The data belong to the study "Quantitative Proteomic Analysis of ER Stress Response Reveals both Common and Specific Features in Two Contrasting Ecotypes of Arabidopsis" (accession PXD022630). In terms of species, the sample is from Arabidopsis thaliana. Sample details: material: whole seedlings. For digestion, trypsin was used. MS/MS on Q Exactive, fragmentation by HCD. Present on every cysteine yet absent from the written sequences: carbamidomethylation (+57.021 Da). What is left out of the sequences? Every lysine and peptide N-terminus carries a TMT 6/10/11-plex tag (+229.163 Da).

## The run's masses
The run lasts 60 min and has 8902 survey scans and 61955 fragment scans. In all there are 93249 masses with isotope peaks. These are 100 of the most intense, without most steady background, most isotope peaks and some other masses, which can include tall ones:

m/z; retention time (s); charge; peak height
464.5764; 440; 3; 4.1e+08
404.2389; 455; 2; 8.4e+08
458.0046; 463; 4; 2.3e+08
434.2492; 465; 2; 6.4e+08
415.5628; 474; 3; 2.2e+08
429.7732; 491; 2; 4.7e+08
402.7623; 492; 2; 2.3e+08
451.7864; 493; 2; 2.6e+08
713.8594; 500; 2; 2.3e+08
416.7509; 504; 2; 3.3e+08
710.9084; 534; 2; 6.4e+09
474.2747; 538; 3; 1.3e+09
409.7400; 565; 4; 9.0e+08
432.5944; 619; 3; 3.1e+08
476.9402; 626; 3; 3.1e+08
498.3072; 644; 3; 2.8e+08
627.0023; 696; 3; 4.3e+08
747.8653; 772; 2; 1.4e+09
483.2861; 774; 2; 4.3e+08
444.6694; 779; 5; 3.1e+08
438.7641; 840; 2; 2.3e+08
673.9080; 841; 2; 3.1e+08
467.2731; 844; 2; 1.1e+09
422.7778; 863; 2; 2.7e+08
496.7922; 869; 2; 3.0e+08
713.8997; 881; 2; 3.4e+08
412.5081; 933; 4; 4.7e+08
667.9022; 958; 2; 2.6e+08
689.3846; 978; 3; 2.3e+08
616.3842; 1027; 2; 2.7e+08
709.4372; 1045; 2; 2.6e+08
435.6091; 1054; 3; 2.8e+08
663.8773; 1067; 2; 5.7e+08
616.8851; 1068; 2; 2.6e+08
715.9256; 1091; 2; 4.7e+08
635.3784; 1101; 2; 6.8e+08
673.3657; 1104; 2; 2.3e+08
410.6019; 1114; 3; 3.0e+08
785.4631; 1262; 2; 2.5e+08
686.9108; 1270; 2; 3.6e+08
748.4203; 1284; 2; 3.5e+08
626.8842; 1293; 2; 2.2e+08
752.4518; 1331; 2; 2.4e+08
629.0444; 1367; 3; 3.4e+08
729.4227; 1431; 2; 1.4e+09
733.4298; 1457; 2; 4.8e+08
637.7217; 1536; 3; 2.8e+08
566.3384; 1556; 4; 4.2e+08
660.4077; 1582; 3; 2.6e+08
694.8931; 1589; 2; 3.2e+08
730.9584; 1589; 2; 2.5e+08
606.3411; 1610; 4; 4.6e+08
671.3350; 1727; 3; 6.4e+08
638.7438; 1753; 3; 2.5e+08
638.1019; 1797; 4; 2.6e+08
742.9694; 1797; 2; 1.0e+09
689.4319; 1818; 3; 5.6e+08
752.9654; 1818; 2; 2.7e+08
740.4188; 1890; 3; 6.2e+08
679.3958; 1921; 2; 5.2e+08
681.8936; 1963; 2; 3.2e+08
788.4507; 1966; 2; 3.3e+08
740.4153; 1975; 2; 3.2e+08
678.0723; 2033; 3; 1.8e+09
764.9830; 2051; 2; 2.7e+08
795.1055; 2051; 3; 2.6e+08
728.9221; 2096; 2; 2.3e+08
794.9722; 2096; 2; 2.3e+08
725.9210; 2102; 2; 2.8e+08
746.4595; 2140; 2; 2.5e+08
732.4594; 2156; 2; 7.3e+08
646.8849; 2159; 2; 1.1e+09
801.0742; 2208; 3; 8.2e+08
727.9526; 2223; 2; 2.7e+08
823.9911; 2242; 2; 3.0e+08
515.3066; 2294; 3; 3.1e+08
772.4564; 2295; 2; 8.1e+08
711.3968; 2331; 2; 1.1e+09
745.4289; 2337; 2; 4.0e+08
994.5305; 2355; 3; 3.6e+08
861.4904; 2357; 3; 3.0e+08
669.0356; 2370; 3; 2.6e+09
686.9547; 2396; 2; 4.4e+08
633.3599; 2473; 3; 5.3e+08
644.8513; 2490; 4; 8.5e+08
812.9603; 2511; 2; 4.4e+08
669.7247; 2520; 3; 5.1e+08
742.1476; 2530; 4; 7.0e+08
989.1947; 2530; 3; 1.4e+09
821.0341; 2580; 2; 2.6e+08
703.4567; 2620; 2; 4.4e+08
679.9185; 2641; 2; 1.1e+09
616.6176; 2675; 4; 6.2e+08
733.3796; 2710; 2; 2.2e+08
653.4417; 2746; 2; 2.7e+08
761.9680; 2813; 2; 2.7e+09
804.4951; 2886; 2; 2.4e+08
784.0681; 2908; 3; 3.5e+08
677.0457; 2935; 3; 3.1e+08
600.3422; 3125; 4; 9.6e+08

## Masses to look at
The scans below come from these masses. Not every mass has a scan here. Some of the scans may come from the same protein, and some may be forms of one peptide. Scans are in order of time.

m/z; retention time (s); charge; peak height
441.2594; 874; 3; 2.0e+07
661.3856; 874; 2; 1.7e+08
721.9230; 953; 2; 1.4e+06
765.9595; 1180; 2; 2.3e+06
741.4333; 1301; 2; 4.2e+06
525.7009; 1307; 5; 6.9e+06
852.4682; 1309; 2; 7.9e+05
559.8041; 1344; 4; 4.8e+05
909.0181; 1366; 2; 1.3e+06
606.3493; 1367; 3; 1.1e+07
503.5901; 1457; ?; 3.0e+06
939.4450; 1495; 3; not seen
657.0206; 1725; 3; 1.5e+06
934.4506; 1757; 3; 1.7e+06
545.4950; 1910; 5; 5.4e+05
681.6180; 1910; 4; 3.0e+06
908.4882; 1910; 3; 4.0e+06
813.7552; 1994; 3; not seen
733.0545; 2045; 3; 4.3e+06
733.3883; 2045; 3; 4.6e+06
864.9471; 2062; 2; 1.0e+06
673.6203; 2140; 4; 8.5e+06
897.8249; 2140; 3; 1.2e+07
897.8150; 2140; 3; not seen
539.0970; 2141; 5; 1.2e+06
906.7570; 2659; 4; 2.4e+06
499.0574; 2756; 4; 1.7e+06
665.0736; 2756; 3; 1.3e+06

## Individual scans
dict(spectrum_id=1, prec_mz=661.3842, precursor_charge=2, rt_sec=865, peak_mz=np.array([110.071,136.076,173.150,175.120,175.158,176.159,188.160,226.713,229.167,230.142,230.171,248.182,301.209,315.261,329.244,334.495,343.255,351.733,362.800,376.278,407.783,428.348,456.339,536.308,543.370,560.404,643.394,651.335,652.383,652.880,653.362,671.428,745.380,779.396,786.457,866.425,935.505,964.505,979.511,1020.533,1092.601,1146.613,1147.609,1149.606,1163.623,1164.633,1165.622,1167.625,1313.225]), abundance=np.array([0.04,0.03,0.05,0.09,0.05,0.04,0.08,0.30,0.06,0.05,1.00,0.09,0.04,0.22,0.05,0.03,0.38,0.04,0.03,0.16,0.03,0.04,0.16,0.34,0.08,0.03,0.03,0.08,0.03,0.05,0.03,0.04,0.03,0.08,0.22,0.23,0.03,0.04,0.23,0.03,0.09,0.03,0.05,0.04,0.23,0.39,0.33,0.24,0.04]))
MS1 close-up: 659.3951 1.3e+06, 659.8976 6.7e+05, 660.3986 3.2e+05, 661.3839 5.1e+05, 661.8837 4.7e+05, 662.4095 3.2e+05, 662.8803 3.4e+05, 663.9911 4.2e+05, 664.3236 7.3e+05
Assignment: LISQDCK
Probability: 99%
Alternatives: n/a
From: Glutathione S-transferase F8, chloroplastic (GSTF8, Q96266)
Fragment assignments: 376.278 is y1 +K | 536.308 is y2 +C | 651.335 is y3 +D | 779.396 is y4 +Q | 866.425 is y5 +S | 979.511 is y6 +I | 343.255 is b1 +L | 456.339 is b2 +I | 543.370 is b3 +S | 671.428 is b4 +Q | 786.457 is b5 +D | 315.261 is a1 | 428.348 is a2 | 652.383 is precursor-H2O(2+) | 230.171 is whole tag

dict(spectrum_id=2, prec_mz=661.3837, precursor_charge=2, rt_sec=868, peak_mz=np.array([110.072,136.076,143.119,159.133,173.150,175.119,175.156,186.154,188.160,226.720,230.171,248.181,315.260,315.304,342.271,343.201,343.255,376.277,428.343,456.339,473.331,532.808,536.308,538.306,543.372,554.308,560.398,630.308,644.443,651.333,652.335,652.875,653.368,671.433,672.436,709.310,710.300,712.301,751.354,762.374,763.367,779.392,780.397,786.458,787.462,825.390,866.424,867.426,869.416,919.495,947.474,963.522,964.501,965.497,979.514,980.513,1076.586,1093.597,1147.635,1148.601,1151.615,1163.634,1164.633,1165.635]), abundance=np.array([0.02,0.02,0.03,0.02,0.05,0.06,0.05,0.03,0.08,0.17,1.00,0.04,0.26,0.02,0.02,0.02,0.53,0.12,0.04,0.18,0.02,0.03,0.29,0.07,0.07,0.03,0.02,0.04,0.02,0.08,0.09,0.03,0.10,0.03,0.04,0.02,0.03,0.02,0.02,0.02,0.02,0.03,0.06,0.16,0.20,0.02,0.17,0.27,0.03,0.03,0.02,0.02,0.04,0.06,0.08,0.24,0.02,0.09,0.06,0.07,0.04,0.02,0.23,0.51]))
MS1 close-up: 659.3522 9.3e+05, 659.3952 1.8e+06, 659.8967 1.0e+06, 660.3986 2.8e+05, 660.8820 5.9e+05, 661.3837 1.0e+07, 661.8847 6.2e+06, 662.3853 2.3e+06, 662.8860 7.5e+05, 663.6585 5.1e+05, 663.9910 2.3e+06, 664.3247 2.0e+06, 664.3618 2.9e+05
The same precursor as scan 1 and at about the same time. Recurring here: scan 1's b4, b5, y1, y2, y3, y4, y5 and y6.
Assignment: LISQDCK
Probability: 90%
Alternatives: n/a
From: Glutathione S-transferase F8, chloroplastic (GSTF8, Q96266)
Fragment assignments: 376.277 is y1 +K | 536.308 is y2 +C | 651.333 is y3 +D | 779.392 is y4 +Q | 866.424 is y5 +S | 979.514 is y6 +I | 343.255 is b1 +L | 456.339 is b2 +I | 543.372 is b3 +S | 671.433 is b4 +Q | 786.458 is b5 +D | 762.374 is y4-NH3 | 315.260 is a1 | 428.343 is a2 | 652.875 is precursor-NH3(2+) | 230.171 is whole tag

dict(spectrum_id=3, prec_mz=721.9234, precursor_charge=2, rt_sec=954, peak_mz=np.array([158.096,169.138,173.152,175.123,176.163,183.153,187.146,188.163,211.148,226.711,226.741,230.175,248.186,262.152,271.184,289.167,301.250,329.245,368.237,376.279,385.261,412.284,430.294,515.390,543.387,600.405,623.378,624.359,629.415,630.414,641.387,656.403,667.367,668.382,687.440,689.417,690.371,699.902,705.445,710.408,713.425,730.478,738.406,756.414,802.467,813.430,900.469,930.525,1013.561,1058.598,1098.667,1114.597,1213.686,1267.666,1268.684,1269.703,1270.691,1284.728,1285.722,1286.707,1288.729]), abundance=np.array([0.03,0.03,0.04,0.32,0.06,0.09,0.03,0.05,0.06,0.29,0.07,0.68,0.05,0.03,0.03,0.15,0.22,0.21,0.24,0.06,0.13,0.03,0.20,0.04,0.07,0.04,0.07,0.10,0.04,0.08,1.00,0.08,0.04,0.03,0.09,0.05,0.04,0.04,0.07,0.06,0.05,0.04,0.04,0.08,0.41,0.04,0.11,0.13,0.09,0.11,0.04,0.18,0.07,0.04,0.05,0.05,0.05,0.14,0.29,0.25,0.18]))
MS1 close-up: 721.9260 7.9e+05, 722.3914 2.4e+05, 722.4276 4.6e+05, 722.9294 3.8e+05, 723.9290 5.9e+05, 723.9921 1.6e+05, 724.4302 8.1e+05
Assignment: VTLSGN(deam)QQPIR
Probability: 99%
Alternatives: n/a
From: Nucleoid-associated protein At2g24020, chloroplastic (STIC2, O82230) (or a close relative)
Fragment assignments: 175.123 is y1 +R | 385.261 is y3 +PI | 641.387 is y5 +QQ | 756.414 is y6 +N(deam) | 813.430 is y7 +G | 900.469 is y8 +S | 1013.561 is y9 +L | 1114.597 is y10 +T | 329.245 is b1 +V | 430.294 is b2 +T | 543.387 is b3 +L | 630.414 is b4 +S | 687.440 is b5 +G | 802.467 is b6 +N(deam) | 930.525 is b7 +Q | 1058.598 is b8 +Q | 158.096 is y1-NH3 | 271.184 is y2-NH3 | 368.237 is y3-NH3 | 624.359 is y5-NH3 | 412.284 is b2-H2O | 301.250 is a1 | 515.390 is a3 | 713.425 is precursor-NH3(2+) | 183.153 is int. PI-CO | 211.148 is int. PI | 230.175 is whole tag

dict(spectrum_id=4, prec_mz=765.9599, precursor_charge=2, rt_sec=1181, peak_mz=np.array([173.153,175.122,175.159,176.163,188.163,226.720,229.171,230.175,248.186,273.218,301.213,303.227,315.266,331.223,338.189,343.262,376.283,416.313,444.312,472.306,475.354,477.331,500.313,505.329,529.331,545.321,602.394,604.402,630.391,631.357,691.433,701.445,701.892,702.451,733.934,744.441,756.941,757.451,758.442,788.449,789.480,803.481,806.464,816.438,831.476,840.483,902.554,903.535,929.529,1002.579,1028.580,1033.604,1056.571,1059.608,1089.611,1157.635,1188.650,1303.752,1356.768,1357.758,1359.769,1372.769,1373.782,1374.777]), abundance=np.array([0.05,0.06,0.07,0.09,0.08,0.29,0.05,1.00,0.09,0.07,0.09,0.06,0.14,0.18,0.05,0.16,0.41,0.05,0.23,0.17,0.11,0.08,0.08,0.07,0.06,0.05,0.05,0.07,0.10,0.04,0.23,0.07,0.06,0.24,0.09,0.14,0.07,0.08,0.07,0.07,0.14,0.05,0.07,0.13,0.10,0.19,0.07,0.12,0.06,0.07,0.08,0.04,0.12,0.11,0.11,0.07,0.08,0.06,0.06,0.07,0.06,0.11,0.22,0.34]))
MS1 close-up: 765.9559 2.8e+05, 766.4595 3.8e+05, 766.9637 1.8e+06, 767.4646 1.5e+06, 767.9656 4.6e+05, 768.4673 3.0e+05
Assignment: IEGPVDSEVK
Probability: 99%
Alternatives: n/a
From: FIPS5 (AXX17_At5g57370, A0A178UPK7)
Fragment assignments: 376.283 is y1 +K | 475.354 is y2 +V | 604.402 is y3 +E | 691.433 is y4 +S | 806.464 is y5 +D | 1002.579 is y7 +PV | 1059.608 is y8 +G | 1188.650 is y9 +E | 343.262 is b1 +I | 472.306 is b2 +E | 529.331 is b3 +G | 840.483 is b6 +PVD | 1056.571 is b8 +SE | 788.449 is y5-H2O | 315.266 is a1 | 444.312 is a2 | 1028.580 is a8 | 757.451 is precursor-NH3(2+) | 230.175 is whole tag

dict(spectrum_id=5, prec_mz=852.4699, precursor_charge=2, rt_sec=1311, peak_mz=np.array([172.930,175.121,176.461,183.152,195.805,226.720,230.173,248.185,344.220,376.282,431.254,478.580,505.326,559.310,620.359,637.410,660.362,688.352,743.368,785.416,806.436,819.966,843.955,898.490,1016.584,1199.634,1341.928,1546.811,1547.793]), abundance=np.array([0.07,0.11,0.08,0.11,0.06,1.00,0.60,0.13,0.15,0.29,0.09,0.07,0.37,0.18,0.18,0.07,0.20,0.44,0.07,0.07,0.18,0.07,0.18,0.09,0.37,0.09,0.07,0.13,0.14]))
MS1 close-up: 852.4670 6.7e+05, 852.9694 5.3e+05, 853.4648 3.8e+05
Assignment: NSQEPLWDEK
Probability: 99%
Alternatives: n/a
From: Phospholipase D delta (PLDDELTA, Q9C5Y0)
Fragment assignments: 376.282 is y1 +K | 505.326 is y2 +E | 620.359 is y3 +D | 806.436 is y4 +W | 1016.584 is y6 +PL | 344.220 is b1 +N | 431.254 is b2 +S | 559.310 is b3 +Q | 688.352 is b4 +E | 785.416 is b5 +P | 898.490 is b6 +L | 1199.634 is b8 +WD | 660.362 is a4 | 843.955 is precursor-NH3(2+) | 230.173 is whole tag

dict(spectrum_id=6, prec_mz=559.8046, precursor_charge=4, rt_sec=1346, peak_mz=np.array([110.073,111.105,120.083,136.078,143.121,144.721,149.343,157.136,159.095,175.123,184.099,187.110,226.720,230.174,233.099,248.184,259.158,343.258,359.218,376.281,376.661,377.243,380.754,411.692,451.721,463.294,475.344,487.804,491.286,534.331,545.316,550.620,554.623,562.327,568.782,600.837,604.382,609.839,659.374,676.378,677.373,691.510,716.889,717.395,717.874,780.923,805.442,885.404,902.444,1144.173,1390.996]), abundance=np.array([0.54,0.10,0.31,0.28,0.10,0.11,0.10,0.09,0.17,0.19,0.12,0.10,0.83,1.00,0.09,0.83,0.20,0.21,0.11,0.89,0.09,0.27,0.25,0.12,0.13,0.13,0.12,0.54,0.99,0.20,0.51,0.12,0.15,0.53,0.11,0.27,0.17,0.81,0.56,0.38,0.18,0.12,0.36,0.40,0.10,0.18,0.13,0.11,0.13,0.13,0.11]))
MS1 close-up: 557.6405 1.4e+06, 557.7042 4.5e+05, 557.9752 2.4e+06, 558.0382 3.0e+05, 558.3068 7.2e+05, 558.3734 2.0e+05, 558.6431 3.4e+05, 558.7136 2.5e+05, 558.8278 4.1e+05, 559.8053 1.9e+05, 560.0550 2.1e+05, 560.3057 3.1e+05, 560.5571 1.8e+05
Assignment: FNANQDVEDVDRIDK
Probability: 99%
Alternatives: n/a
From: NADH dehydrogenase [ubiquinone] 1 beta subcomplex subunit 9 (AT9943_LOCUS17519, A0A7G2F4T0)
Fragment assignments: 376.281 is y1 +K | 380.754 is y4(2+) +RID | 487.804 is y6(2+) +VD | 545.316 is y7(2+) +D | 609.839 is y8(2+) +E | 659.374 is y9(2+) +V | 716.889 is y10(2+) +D | 780.923 is y11(2+) +Q | 377.243 is b1 +F | 491.286 is b2 +N | 562.327 is b3 +A | 676.378 is b4 +N | 600.837 is y8-H2O(2+) | 902.444 is b6-NH3 | 463.294 is a2 | 534.331 is a3 | 120.083 is F immonium | 230.174 is whole tag | 677.373 is b4 isotope | 717.395 is y10(2+) isotope

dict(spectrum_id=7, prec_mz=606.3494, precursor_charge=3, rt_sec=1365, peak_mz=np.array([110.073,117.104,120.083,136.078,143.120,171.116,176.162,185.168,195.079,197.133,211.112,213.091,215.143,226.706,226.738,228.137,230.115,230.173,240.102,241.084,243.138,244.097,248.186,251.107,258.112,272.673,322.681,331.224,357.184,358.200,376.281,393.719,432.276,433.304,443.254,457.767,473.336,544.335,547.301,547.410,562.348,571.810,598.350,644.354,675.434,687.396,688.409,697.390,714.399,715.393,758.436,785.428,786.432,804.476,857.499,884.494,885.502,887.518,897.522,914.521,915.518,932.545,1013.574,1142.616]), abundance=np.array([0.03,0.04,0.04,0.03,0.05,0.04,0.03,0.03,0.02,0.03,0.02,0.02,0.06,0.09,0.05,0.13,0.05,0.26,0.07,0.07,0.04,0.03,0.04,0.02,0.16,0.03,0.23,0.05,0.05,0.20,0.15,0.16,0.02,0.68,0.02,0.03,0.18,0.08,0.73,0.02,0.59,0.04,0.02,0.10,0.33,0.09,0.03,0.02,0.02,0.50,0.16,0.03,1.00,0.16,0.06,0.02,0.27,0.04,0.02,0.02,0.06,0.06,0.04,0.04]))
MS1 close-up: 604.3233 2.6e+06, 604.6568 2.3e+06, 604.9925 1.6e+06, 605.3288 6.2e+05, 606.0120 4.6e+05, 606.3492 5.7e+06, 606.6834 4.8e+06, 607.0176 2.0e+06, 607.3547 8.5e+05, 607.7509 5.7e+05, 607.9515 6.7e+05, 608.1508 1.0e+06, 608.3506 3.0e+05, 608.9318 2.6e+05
Assignment: TTDPAAVQELEGK
Probability: 99%
Alternatives: n/a
From: Glutathione S-transferase F8, chloroplastic (GSTF8, Q96266)
Fragment assignments: 376.281 is y1 +K | 433.304 is y2 +G | 562.348 is y3 +E | 675.434 is y4 +L | 804.476 is y5 +E | 932.545 is y6 +Q | 331.224 is b1 +T | 432.276 is b2 +T | 547.301 is b3 +D | 644.354 is b4 +P | 715.393 is b5 +A | 786.432 is b6 +A | 885.502 is b7 +V | 1142.616 is b9 +QE | 544.335 is y3-H2O | 272.673 is y3-H2O(2+) | 914.521 is y6-H2O | 915.518 is y6-NH3 | 457.767 is y6-H2O(2+) | 697.390 is b5-H2O | 687.396 is a5 | 758.436 is a6 | 857.499 is a7 | 143.120 is int. AV-CO | 171.116 is int. AV | 213.091 is int. DP | 215.143 is int. EL-CO | 228.137 is int. VQ | 230.115 is int. QE-CO | 240.102 is int. QE-H2O | 243.138 is int. EL | 258.112 is int. QE | 357.184 is int. VQE | 230.173 is whole tag | 688.409 is a5 isotope

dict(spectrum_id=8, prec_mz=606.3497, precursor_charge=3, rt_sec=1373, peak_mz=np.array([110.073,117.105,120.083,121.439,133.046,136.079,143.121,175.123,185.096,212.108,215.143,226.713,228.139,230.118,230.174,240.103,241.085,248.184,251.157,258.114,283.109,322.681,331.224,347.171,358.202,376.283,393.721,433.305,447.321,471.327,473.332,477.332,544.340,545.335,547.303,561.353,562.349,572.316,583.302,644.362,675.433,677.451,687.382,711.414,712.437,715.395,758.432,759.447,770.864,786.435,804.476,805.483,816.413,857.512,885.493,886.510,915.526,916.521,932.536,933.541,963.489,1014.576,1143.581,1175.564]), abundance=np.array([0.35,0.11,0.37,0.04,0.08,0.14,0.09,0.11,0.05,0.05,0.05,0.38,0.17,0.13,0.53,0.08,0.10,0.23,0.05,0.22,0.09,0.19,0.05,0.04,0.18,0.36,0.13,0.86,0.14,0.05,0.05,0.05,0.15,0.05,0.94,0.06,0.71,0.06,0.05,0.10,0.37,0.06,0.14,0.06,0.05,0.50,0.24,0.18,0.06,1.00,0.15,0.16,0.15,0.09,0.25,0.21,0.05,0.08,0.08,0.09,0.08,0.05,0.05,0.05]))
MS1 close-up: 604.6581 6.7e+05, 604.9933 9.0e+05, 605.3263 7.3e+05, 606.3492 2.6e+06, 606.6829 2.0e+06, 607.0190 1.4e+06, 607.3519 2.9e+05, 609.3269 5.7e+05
Same precursor as scan 7 and at about the same time. Shared peaks include that scan's b5, b6, y1, y2, y3, y4, y5 and y6.
Assignment: TTDPAAVQELEGK
Probability: 99%
Alternatives: n/a
From: Glutathione S-transferase F8, chloroplastic (GSTF8, Q96266)
Fragment assignments: 376.283 is y1 +K | 433.305 is y2 +G | 562.349 is y3 +E | 675.433 is y4 +L | 804.476 is y5 +E | 932.536 is y6 +Q | 331.224 is b1 +T | 547.303 is b3 +TD | 644.362 is b4 +P | 715.395 is b5 +A | 786.435 is b6 +A | 544.340 is y3-H2O | 1014.576 is y7-NH3 | 758.432 is a6 | 228.139 is int. VQ | 230.118 is int. QE-CO | 240.103 is int. QE-H2O | 258.114 is int. QE | 230.174 is whole tag | 545.335 is y3-H2O isotope | 759.447 is a6 isotope | 933.541 is y6 isotope

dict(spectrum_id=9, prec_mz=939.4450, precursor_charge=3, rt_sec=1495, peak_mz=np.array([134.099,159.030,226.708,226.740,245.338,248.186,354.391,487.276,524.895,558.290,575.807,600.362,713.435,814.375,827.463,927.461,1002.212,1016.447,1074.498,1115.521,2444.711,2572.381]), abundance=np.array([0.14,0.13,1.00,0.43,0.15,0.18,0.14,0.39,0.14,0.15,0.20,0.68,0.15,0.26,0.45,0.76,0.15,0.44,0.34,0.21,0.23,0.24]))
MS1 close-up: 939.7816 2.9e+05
Assignment: EQLPDDM(ox)PATN(deam)GSVVSDSYNFQR
Probability: 85%
Alternatives: EQLPDDM(ox)PATNGSVVSDSYNFQR picked at isotope +1, 5%
The 1 Da shift has two readings: isotope or deamidation.
From: Phospholipase D delta (PLDDELTA, Q9C5Y0)
Fragment assignments under the best match: 814.375 is y6 | 1016.447 is y8 +SD | 1115.521 is y9 +V | 487.276 is b2 +EQ | 600.362 is b3 +L | 927.461 is b6 +PDD | 1074.498 is b7 +M(ox)

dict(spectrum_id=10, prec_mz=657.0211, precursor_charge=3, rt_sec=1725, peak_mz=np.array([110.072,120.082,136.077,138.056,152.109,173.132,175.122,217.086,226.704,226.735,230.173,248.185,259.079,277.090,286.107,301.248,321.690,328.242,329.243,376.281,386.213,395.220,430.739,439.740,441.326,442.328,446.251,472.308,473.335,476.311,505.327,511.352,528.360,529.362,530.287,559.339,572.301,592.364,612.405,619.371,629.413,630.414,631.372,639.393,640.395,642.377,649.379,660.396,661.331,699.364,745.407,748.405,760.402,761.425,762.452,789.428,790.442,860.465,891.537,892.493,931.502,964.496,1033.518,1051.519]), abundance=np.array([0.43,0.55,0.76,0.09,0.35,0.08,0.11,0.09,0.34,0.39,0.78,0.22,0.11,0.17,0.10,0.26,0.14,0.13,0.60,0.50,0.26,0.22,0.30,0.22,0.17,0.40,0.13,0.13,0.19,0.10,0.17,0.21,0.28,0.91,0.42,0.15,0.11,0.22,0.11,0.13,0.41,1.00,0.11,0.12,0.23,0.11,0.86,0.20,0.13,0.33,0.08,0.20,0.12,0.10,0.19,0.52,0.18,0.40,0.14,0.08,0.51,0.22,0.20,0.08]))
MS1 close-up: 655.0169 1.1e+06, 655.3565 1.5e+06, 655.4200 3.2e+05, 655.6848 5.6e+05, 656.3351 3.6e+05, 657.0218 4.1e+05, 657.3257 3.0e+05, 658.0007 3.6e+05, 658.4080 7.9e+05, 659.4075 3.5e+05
Assignment: TDITEAAM(ox)ELGSEK
Probability: 99%
Alternatives: n/a
From: Nucleoid-associated protein At2g24020, chloroplastic (STIC2, O82230)
Fragment assignments: 376.281 is y1 +K | 505.327 is y2 +E | 592.364 is y3 +S | 649.379 is y4 +G | 762.452 is y5 +L | 446.251 is b2 +TD | 559.339 is b3 +I | 660.396 is b4 +T | 789.428 is b5 +E | 860.465 is b6 +A | 931.502 is b7 +A | 631.372 is y4-H2O | 642.377 is b4-H2O | 761.425 is a5 | 230.173 is whole tag | 790.442 is b5 isotope

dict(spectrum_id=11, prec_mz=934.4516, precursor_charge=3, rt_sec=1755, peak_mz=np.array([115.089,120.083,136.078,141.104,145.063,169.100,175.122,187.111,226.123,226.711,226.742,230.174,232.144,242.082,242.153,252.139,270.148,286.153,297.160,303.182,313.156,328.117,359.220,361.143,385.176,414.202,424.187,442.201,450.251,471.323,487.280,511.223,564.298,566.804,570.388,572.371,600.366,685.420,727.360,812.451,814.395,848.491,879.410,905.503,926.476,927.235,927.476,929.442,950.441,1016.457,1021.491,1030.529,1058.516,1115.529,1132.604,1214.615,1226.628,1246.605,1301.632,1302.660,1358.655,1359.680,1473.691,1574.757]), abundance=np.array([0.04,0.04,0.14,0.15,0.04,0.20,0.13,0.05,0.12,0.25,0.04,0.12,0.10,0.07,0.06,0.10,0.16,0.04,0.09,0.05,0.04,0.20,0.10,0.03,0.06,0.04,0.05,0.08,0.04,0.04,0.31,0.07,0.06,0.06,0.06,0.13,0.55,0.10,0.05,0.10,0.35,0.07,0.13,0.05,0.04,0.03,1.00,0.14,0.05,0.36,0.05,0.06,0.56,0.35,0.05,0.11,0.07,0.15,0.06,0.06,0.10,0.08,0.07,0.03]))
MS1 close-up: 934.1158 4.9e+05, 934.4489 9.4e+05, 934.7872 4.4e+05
Assignment: EQLPDDMPATN(deam)GSVVSDSYNFQR picked at isotope +1
Probability: 90%
Alternatives: n/a
From: Phospholipase D delta (PLDDELTA, Q9C5Y0)
Fragment assignments: 175.122 is y1 +R | 303.182 is y2 +Q | 450.251 is y3 +F | 564.298 is y4 +N | 727.360 is y5 +Y | 814.395 is y6 +S | 1016.457 is y8 +SD | 1115.529 is y9 +V | 1214.615 is y10 +V | 1301.632 is y11 +S | 1358.655 is y12 +G | 1473.691 is y13 +N(deam) | 1574.757 is y14 +T | 359.220 is b1 +E | 487.280 is b2 +Q | 600.366 is b3 +L | 812.451 is b5 +PD | 927.476 is b6 +D | 1058.516 is b7 +M | 1226.628 is b9 +PA | 286.153 is y2-NH3 | 572.371 is a3 | 1030.529 is a7 | 141.104 is int. PA-CO | 145.063 is int. GS | 169.100 is int. PA | 187.111 is int. SV | 242.153 is int. QL | 252.139 is int. PAT-H2O | 270.148 is int. PAT | 328.117 is int. PDD | 361.143 is int. TN(deam)GS | 385.176 is int. PATN(deam) | 442.201 is int. PATN(deam)G | 120.083 is F immonium | 136.078 is Y immonium | 230.174 is whole tag | 1359.680 is y12 isotope

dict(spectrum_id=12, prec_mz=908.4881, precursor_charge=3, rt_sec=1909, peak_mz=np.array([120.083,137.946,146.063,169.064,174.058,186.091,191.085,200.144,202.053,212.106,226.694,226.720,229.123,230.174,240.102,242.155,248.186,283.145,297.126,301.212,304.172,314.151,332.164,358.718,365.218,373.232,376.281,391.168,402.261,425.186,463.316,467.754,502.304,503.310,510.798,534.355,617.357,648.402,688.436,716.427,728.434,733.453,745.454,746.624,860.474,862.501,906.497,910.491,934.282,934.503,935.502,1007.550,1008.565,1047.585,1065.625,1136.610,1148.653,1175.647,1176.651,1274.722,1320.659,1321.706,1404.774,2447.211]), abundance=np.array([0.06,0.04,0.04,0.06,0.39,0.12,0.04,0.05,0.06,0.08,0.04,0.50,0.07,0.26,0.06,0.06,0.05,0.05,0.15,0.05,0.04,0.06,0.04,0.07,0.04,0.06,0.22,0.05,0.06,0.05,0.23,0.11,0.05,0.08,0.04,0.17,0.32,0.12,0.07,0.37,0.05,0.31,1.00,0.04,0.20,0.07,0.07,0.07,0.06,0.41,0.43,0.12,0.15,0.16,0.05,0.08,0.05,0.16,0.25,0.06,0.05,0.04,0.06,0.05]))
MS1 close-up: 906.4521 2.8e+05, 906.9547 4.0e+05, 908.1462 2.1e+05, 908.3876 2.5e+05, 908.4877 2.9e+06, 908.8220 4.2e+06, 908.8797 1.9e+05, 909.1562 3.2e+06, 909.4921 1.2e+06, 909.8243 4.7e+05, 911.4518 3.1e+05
Assignment: ATTNVW(diox)LQVEGQQFDPNASK
Probability: 90%
Alternatives: n/a
From: Glutathione S-transferase F8, chloroplastic (GSTF8, Q96266)
Fragment assignments: 376.281 is y1 +K | 463.316 is y2 +S | 534.355 is y3 +A | 648.402 is y4 +N | 745.454 is y5 +P | 373.232 is y5(2+) | 860.474 is y6 +D | 1007.550 is y7 +F | 301.212 is b1 +A | 402.261 is b2 +T | 503.310 is b3 +T | 617.357 is b4 +N | 716.427 is b5 +V | 934.503 is b6 +W(diox) | 1047.585 is b7 +L | 1175.647 is b8 +Q | 1274.722 is b9 +V | 728.434 is y5-NH3 | 688.436 is a5 | 906.497 is a6 | 186.091 is int. GQ | 212.106 is int. PN | 229.123 is int. VE | 242.155 is int. LQ | 283.145 is int. PNA | 304.172 is int. W(diox)L-CO | 314.151 is int. GQQ | 332.164 is int. W(diox)L | 391.168 is int. QFD | 120.083 is F immonium | 230.174 is whole tag | 935.502 is b6 isotope

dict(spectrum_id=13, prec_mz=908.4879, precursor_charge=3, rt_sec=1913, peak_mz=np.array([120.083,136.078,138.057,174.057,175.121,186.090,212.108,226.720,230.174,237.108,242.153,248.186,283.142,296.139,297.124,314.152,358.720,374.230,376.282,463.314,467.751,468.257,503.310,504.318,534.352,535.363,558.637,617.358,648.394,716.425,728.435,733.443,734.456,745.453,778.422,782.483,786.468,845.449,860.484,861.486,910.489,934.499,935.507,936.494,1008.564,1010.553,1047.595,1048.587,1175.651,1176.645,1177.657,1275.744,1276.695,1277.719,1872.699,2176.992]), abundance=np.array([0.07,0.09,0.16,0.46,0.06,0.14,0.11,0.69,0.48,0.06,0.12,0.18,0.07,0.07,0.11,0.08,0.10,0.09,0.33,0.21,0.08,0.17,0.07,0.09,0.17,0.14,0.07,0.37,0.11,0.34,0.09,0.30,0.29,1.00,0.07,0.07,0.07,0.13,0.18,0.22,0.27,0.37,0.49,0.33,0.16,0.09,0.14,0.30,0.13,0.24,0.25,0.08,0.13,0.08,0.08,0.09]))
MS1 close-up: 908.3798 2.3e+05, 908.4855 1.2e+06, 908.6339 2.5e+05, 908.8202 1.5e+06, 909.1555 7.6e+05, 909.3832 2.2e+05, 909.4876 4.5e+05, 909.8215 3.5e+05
Same precursor as scan 12 and at about the same time. Shared peaks include that scan's b7, b8, y1, y2, y3, y4, y5 and y6.
Assignment: ATTNVW(diox)LQVEGQQFDPNASK
Probability: 90%
Alternatives: n/a
From: Glutathione S-transferase F8, chloroplastic (GSTF8, Q96266)
Fragment assignments: 376.282 is y1 +K | 463.314 is y2 +S | 534.352 is y3 +A | 648.394 is y4 +N | 745.453 is y5 +P | 860.484 is y6 +D | 503.310 is b3 +ATT | 617.358 is b4 +N | 716.425 is b5 +V | 934.499 is b6 +W(diox) | 1047.595 is b7 +L | 1175.651 is b8 +Q | 728.435 is y5-NH3 | 283.142 is int. PNA | 314.152 is int. GQQ | 120.083 is F immonium | 230.174 is whole tag

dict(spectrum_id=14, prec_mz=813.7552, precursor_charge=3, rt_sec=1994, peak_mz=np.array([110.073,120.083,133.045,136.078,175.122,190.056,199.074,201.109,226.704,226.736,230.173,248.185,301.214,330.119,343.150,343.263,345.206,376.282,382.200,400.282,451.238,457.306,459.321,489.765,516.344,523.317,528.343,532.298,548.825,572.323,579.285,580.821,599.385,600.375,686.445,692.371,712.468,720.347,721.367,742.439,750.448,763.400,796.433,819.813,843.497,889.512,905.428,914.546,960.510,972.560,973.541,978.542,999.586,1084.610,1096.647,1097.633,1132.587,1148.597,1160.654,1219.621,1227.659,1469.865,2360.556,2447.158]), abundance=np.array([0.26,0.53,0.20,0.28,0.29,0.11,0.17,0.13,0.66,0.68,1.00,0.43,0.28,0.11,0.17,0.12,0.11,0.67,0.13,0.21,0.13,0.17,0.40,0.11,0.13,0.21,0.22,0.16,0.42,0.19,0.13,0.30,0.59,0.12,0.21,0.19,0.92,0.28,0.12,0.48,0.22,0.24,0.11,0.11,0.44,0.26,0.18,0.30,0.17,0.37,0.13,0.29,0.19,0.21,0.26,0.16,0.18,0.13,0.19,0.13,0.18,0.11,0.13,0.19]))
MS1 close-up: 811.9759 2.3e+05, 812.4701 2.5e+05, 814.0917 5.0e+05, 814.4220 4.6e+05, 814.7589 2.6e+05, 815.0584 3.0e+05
Assignment: M(ox)SDLAQSLGMPPGLSEGM(ox)K
Probability: 90%
Alternatives: n/a
From: Nucleoid-associated protein At2g24020, chloroplastic (STIC2, O82230)
Fragment assignments: 376.282 is y1 +K | 523.317 is y2 +M(ox) | 796.433 is y5 +SEG | 532.298 is y8(2+) +PGL | 1160.654 is y9 +P | 580.821 is y9(2+) | 579.285 is b3 +M(ox)SD | 692.371 is b4 +L | 763.400 is b5 +A | 1148.597 is b9 | 459.321 is y2-CH4SO | 516.344 is y3-CH4SO | 999.586 is y8-CH4SO | 1096.647 is y9-CH4SO | 548.825 is y9-CH4SO(2+) | 572.323 is y9-NH3(2+) | 960.510 is b7-H2O | 1084.610 is b9-CH4SO | 230.173 is whole tag | 1097.633 is y9-CH4SO isotope
Looks chimeric with: VQAALMECSENPMNIM(ox)K, 3+, precursor 814.09. Ions: 457.306 is b2 | 528.343 is b3 | 599.385 is b4 | 712.468 is b5 | 750.448 is y4 | 972.560 is b7 | 978.542 is y6 | 1132.587 is b8 | 1219.621 is b9

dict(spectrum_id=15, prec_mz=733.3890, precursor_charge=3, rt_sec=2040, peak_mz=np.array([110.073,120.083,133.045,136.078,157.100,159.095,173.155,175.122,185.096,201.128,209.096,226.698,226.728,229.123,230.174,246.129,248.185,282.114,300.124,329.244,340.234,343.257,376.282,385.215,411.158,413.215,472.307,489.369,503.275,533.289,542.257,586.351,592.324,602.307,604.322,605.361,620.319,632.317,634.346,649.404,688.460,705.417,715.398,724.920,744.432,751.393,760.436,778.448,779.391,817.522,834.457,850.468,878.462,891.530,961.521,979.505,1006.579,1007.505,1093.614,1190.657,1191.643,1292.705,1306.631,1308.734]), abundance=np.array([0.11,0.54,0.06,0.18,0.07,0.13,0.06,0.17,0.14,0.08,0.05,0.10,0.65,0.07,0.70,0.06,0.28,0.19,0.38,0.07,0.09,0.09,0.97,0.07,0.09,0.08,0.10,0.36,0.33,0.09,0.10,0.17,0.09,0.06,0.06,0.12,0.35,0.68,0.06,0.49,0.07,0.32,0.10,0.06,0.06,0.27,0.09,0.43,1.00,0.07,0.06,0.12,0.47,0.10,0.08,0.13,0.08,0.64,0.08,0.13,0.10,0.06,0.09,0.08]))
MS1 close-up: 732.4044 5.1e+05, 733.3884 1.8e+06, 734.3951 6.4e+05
Assignment: TGDEFVEPSDLECLK picked at isotope +1
Probability: 99%
Alternatives: n/a
From: Phospholipase D delta (PLDDELTA, Q9C5Y0)
Fragment assignments: 376.282 is y1 +K | 489.369 is y2 +L | 649.404 is y3 +C | 778.448 is y4 +E | 891.530 is y5 +L | 1190.657 is y8 +PSD | 503.275 is b3 +TGD | 632.317 is b4 +E | 779.391 is b5 +F | 878.462 is b6 +V | 1007.505 is b7 +E | 1306.631 is b10 +PSD | 760.436 is y4-H2O | 604.322 is a4 | 751.393 is a5 | 850.468 is a6 | 979.505 is a7 | 157.100 is int. PS-CO | 185.096 is int. PS | 201.128 is int. VE-CO | 229.123 is int. VE | 282.114 is int. PSD-H2O | 300.124 is int. PSD | 413.215 is int. VEPS | 542.257 is int. PSDLE | 120.083 is F immonium | 133.045 is C(cam) immonium | 230.174 is whole tag | 1191.643 is y8 isotope

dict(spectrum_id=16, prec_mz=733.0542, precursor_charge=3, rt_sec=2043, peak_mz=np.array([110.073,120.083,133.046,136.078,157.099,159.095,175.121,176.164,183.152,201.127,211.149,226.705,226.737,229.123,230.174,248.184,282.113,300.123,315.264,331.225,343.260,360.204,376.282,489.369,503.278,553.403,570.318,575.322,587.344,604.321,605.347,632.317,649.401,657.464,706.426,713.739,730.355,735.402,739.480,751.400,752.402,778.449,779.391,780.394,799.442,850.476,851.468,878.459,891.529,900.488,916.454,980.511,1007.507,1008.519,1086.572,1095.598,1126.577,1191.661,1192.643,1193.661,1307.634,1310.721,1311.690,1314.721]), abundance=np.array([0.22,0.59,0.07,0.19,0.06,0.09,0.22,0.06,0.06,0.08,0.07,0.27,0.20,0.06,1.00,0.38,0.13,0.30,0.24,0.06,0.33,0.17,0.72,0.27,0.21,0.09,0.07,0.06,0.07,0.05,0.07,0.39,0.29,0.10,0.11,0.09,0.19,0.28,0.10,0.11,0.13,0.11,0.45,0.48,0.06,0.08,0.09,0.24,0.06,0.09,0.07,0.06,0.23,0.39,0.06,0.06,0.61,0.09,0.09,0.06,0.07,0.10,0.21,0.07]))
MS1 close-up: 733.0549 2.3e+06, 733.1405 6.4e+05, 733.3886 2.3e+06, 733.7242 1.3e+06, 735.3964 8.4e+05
Assignment: TGDEFVEPSDLECLK
Probability: 99%
Alternatives: n/a
From: Phospholipase D delta (PLDDELTA, Q9C5Y0)
Fragment assignments: 376.282 is y1 +K | 489.369 is y2 +L | 649.401 is y3 +C | 778.449 is y4 +E | 891.529 is y5 +L | 331.225 is b1 +T | 503.278 is b3 +GD | 632.317 is b4 +E | 779.391 is b5 +F | 878.459 is b6 +V | 1007.507 is b7 +E | 604.321 is a4 | 751.400 is a5 | 850.476 is a6 | 282.113 is int. PSD-H2O | 300.123 is int. PSD | 120.083 is F immonium | 133.046 is C(cam) immonium | 230.174 is whole tag

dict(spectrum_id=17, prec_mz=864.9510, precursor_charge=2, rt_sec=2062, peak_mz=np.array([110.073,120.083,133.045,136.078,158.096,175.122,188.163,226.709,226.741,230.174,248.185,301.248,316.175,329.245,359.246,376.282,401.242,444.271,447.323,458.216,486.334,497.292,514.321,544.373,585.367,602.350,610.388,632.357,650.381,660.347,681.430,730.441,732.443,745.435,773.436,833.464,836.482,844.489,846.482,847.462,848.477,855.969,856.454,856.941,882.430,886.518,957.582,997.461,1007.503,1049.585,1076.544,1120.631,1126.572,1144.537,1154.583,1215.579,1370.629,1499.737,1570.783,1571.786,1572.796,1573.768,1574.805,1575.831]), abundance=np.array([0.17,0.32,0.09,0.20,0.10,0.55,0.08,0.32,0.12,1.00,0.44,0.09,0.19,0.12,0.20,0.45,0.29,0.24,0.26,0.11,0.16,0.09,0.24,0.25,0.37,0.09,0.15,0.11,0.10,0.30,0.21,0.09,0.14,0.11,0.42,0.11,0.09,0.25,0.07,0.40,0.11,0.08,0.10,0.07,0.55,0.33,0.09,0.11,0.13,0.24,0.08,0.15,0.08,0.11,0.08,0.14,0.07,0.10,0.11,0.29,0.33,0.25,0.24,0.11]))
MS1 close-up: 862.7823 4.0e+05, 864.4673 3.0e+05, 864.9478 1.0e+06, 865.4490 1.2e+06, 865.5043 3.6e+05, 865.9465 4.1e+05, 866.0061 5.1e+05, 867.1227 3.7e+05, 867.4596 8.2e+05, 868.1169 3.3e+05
Assignment: GNLAFDCFSEAIR
Probability: 99%
Alternatives: n/a
From: Probable UDP-N-acetylglucosamine--peptide N-acetylglucosaminyltransferase SPINDLY (SPY, Q96301)
Fragment assignments: 175.122 is y1 +R | 359.246 is y3 +AI | 882.430 is y7 | 997.461 is y8 +D | 1144.537 is y9 +F | 1215.579 is y10 +A | 401.242 is b2 +GN | 514.321 is b3 +L | 585.367 is b4 +A | 732.443 is b5 +F | 847.462 is b6 +D | 1007.503 is b7 +C | 1154.583 is b8 +F | 1370.629 is b10 +SE | 158.096 is y1-NH3 | 497.292 is b3-NH3 | 486.334 is a3 | 1126.572 is a8 | 856.454 is precursor-NH3(2+) | 120.083 is F immonium | 133.045 is C(cam) immonium | 230.174 is whole tag | 848.477 is b6 isotope | 856.941 is precursor-NH3(2+) isotope
Looks chimeric with: VDSELIYAYAK, 2+, precursor 865.50. Ions: 376.282 is y1 | 444.271 is b2 | 447.323 is y2 | 610.388 is y3 | 660.347 is b4 | 681.430 is y4 | 773.436 is b5 | 844.489 is y5 | 886.518 is b6 | 957.582 is y6 | 1049.585 is b7 | 1120.631 is b8

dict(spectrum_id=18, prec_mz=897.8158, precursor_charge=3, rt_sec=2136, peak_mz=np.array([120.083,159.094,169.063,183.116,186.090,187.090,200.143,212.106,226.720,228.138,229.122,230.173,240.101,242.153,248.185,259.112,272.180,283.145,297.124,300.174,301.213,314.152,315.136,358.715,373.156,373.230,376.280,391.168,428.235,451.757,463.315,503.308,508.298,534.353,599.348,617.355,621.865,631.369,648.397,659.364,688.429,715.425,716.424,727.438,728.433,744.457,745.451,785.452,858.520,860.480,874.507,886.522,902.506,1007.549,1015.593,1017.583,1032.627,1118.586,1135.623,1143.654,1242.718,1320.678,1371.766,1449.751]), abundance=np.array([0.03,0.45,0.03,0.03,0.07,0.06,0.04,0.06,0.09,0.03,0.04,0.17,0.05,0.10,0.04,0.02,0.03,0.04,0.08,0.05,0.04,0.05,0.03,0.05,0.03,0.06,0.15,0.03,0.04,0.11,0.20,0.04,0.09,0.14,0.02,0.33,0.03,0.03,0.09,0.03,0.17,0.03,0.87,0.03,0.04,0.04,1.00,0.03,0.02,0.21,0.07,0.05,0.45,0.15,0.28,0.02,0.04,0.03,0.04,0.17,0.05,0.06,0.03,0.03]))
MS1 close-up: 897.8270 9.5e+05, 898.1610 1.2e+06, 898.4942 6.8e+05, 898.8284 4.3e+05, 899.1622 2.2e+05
Relative to scan 13, this peptide measures about 32.02 Da lighter. Shared peaks include scan 13's b4, b5, y1, y2, y3, y4, y5 and y6. Shifted by that mass: scan 13's b7 to 1015.593, b8 to 1143.654.
Assignment: ATTNVWLQVEGQQFDPNASK
Probability: 99%
Alternatives: n/a
From: Glutathione S-transferase F8, chloroplastic (GSTF8, Q96266)
Fragment assignments: 376.280 is y1 +K | 463.315 is y2 +S | 534.353 is y3 +A | 648.397 is y4 +N | 745.451 is y5 +P | 373.230 is y5(2+) | 860.480 is y6 +D | 1007.549 is y7 +F | 301.213 is b1 +A | 503.308 is b3 +TT | 617.355 is b4 +N | 716.424 is b5 +V | 902.506 is b6 +W | 1015.593 is b7 +L | 1143.654 is b8 +Q | 1242.718 is b9 +V | 1371.766 is b10 +E | 631.369 is y4-NH3 | 727.438 is y5-H2O | 1118.586 is y8-NH3 | 599.348 is b4-H2O | 688.429 is a5 | 874.507 is a6 | 186.090 is int. GQ | 200.143 is int. QV-CO | 212.106 is int. PN | 228.138 is int. QV | 229.122 is int. VE | 242.153 is int. LQ | 272.180 is int. WL-CO | 283.145 is int. PNA | 297.124 is int. EGQ-H2O | 300.174 is int. WL | 314.152 is int. GQQ | 315.136 is int. EGQ | 391.168 is int. QFD | 428.235 is int. WLQ | 120.083 is F immonium | 159.094 is W immonium | 230.173 is whole tag

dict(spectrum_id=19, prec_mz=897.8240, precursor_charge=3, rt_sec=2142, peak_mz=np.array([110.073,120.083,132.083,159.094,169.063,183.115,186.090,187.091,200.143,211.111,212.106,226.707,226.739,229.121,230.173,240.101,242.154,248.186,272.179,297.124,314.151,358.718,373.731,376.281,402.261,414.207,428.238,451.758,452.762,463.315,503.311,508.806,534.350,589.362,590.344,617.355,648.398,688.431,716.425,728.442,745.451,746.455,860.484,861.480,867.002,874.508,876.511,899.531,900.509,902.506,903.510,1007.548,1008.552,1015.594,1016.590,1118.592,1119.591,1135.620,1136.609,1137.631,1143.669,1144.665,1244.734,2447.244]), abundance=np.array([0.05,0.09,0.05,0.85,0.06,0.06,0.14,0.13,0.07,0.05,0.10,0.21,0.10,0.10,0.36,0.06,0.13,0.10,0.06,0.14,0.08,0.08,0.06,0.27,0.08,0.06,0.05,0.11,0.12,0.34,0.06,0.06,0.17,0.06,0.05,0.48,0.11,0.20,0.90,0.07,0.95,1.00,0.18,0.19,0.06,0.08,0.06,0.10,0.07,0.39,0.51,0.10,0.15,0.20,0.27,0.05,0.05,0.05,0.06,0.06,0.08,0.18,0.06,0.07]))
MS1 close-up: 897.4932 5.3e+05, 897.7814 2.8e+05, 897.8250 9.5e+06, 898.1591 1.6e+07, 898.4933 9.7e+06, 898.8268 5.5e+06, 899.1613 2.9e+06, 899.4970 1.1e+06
The same precursor as scan 18 and at about the same time. Shared peaks include scan 18's b7, y1, y2, y3, y4, y5, y6 and y7.
Assignment: ATTNVWLQVEGQQFDPNASK
Probability: 99%
Alternatives: n/a
From: Glutathione S-transferase F8, chloroplastic (GSTF8, Q96266)
Fragment assignments: 376.281 is y1 +K | 463.315 is y2 +S | 534.350 is y3 +A | 648.398 is y4 +N | 745.451 is y5 +P | 860.484 is y6 +D | 1007.548 is y7 +F | 1135.620 is y8 +Q | 402.261 is b2 +AT | 503.311 is b3 +T | 617.355 is b4 +N | 716.425 is b5 +V | 902.506 is b6 +W | 1015.594 is b7 +L | 1118.592 is y8-NH3 | 1136.609 is y18-H2O(2+) | 589.362 is a4 | 688.431 is a5 | 874.508 is a6 | 186.090 is int. GQ | 211.111 is int. VE-H2O | 212.106 is int. PN | 229.121 is int. VE | 242.154 is int. LQ | 314.151 is int. GQQ | 414.207 is int. QVEG | 428.238 is int. WLQ | 120.083 is F immonium | 159.094 is W immonium | 230.173 is whole tag | 861.480 is y6 isotope | 1119.591 is y8-NH3 isotope

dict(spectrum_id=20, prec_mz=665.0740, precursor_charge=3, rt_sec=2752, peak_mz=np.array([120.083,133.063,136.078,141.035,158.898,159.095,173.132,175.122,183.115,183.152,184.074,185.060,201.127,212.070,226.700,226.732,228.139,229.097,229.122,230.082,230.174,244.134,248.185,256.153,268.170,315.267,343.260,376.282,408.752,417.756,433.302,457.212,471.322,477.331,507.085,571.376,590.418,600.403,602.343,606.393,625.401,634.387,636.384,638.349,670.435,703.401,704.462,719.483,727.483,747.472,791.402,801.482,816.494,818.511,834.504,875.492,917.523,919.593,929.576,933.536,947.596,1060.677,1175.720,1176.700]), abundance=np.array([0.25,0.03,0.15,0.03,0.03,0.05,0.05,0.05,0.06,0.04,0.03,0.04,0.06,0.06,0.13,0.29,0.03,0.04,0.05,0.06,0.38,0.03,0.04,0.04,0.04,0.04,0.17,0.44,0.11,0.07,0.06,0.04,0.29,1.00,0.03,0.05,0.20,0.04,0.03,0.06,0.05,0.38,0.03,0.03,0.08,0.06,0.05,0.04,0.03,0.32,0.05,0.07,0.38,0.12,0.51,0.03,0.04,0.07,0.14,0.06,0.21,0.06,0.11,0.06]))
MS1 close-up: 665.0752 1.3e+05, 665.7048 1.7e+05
Assignment: LQYLSLLDNNITK
Probability: 99%
Alternatives: n/a
From: U2 small nuclear ribonucleoprotein A' (U2A', P43333)
Fragment assignments: 376.282 is y1 +K | 477.331 is y2 +T | 590.418 is y3 +I | 704.462 is y4 +N | 818.511 is y5 +N | 933.536 is y6 +D | 343.260 is b1 +L | 471.322 is b2 +Q | 634.387 is b3 +Y | 747.472 is b4 +L | 834.504 is b5 +S | 947.596 is b6 +L | 1060.677 is b7 +L | 1175.720 is b8 +D | 801.482 is y5-NH3 | 816.494 is b5-H2O | 929.576 is b6-H2O | 315.267 is a1 | 606.393 is a3 | 719.483 is a4 | 919.593 is a6 | 173.132 is int. LS-CO | 183.115 is int. LS-H2O | 201.127 is int. LS | 228.139 is int. NI | 229.097 is int. NN | 229.122 is int. LD | 230.082 is int. DN | 457.212 is int. LDNN | 136.078 is Y immonium | 230.174 is whole tag

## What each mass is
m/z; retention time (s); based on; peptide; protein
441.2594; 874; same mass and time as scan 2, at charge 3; LISQDCK; GSTF8
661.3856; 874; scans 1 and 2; LISQDCK; GSTF8
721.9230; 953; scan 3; VTLSGN(deam)QQPIR; STIC2 (or a close relative)
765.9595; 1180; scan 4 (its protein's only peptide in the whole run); IEGPVDSEVK; FIPS5 (A0A178UPK7) (rests on one peptide)
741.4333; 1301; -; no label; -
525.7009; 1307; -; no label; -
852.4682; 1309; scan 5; NSQEPLWDEK; PLDDELTA
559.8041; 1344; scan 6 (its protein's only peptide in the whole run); FNANQDVEDVDRIDK; NADH dehydrogenase [ubiquinone] 1 beta subcomplex subunit 9 (A0A7G2F4T0) (rests on one peptide)
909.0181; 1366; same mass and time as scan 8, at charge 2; TTDPAAVQELEGK; GSTF8
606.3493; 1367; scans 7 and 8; TTDPAAVQELEGK; GSTF8
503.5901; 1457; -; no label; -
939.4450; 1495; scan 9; EQLPDDM(ox)PATN(deam)GSVVSDSYNFQR; PLDDELTA
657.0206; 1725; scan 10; TDITEAAM(ox)ELGSEK; STIC2
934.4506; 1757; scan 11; EQLPDDMPATN(deam)GSVVSDSYNFQR picked at isotope +1; PLDDELTA
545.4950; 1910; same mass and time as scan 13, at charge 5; ATTNVW(diox)LQVEGQQFDPNASK; GSTF8
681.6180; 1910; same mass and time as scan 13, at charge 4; ATTNVW(diox)LQVEGQQFDPNASK; GSTF8
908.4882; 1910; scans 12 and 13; ATTNVW(diox)LQVEGQQFDPNASK; GSTF8
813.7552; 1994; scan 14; M(ox)SDLAQSLGMPPGLSEGM(ox)K; STIC2
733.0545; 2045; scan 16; TGDEFVEPSDLECLK; PLDDELTA
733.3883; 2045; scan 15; TGDEFVEPSDLECLK picked at isotope +1; PLDDELTA
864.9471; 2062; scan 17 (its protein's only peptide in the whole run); GNLAFDCFSEAIR; SPY (rests on one peptide)
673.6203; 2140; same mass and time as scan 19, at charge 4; ATTNVWLQVEGQQFDPNASK; GSTF8
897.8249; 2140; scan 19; ATTNVWLQVEGQQFDPNASK; GSTF8
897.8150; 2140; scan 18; ATTNVWLQVEGQQFDPNASK; GSTF8
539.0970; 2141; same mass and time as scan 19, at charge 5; ATTNVWLQVEGQQFDPNASK; GSTF8
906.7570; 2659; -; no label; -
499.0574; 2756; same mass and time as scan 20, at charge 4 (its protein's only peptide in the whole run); LQYLSLLDNNITK; U2A' (rests on one peptide)
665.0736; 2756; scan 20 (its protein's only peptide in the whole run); LQYLSLLDNNITK; U2A' (rests on one peptide)

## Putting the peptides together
- Scans 1, 2, 7, 8, 12, 13, 18 and 19: 3 peptides of Glutathione S-transferase F8, chloroplastic (GSTF8, Q96266). These scans cover residues 134-140, 144-163 and 177-189 of its 263 residues.
- Scans 3, 10 and 14: 3 peptides of Nucleoid-associated protein At2g24020, chloroplastic (STIC2, O82230). These scans cover residues 116-140 and 164-182 of its 182 residues. 1 of the peptides could also come from a close relative.
- Scans 5, 9, 11, 15 and 16: 3 peptides of Phospholipase D delta (PLDDELTA, Q9C5Y0). These scans cover residues 98-107, 690-712 and 786-800 of its 868 residues.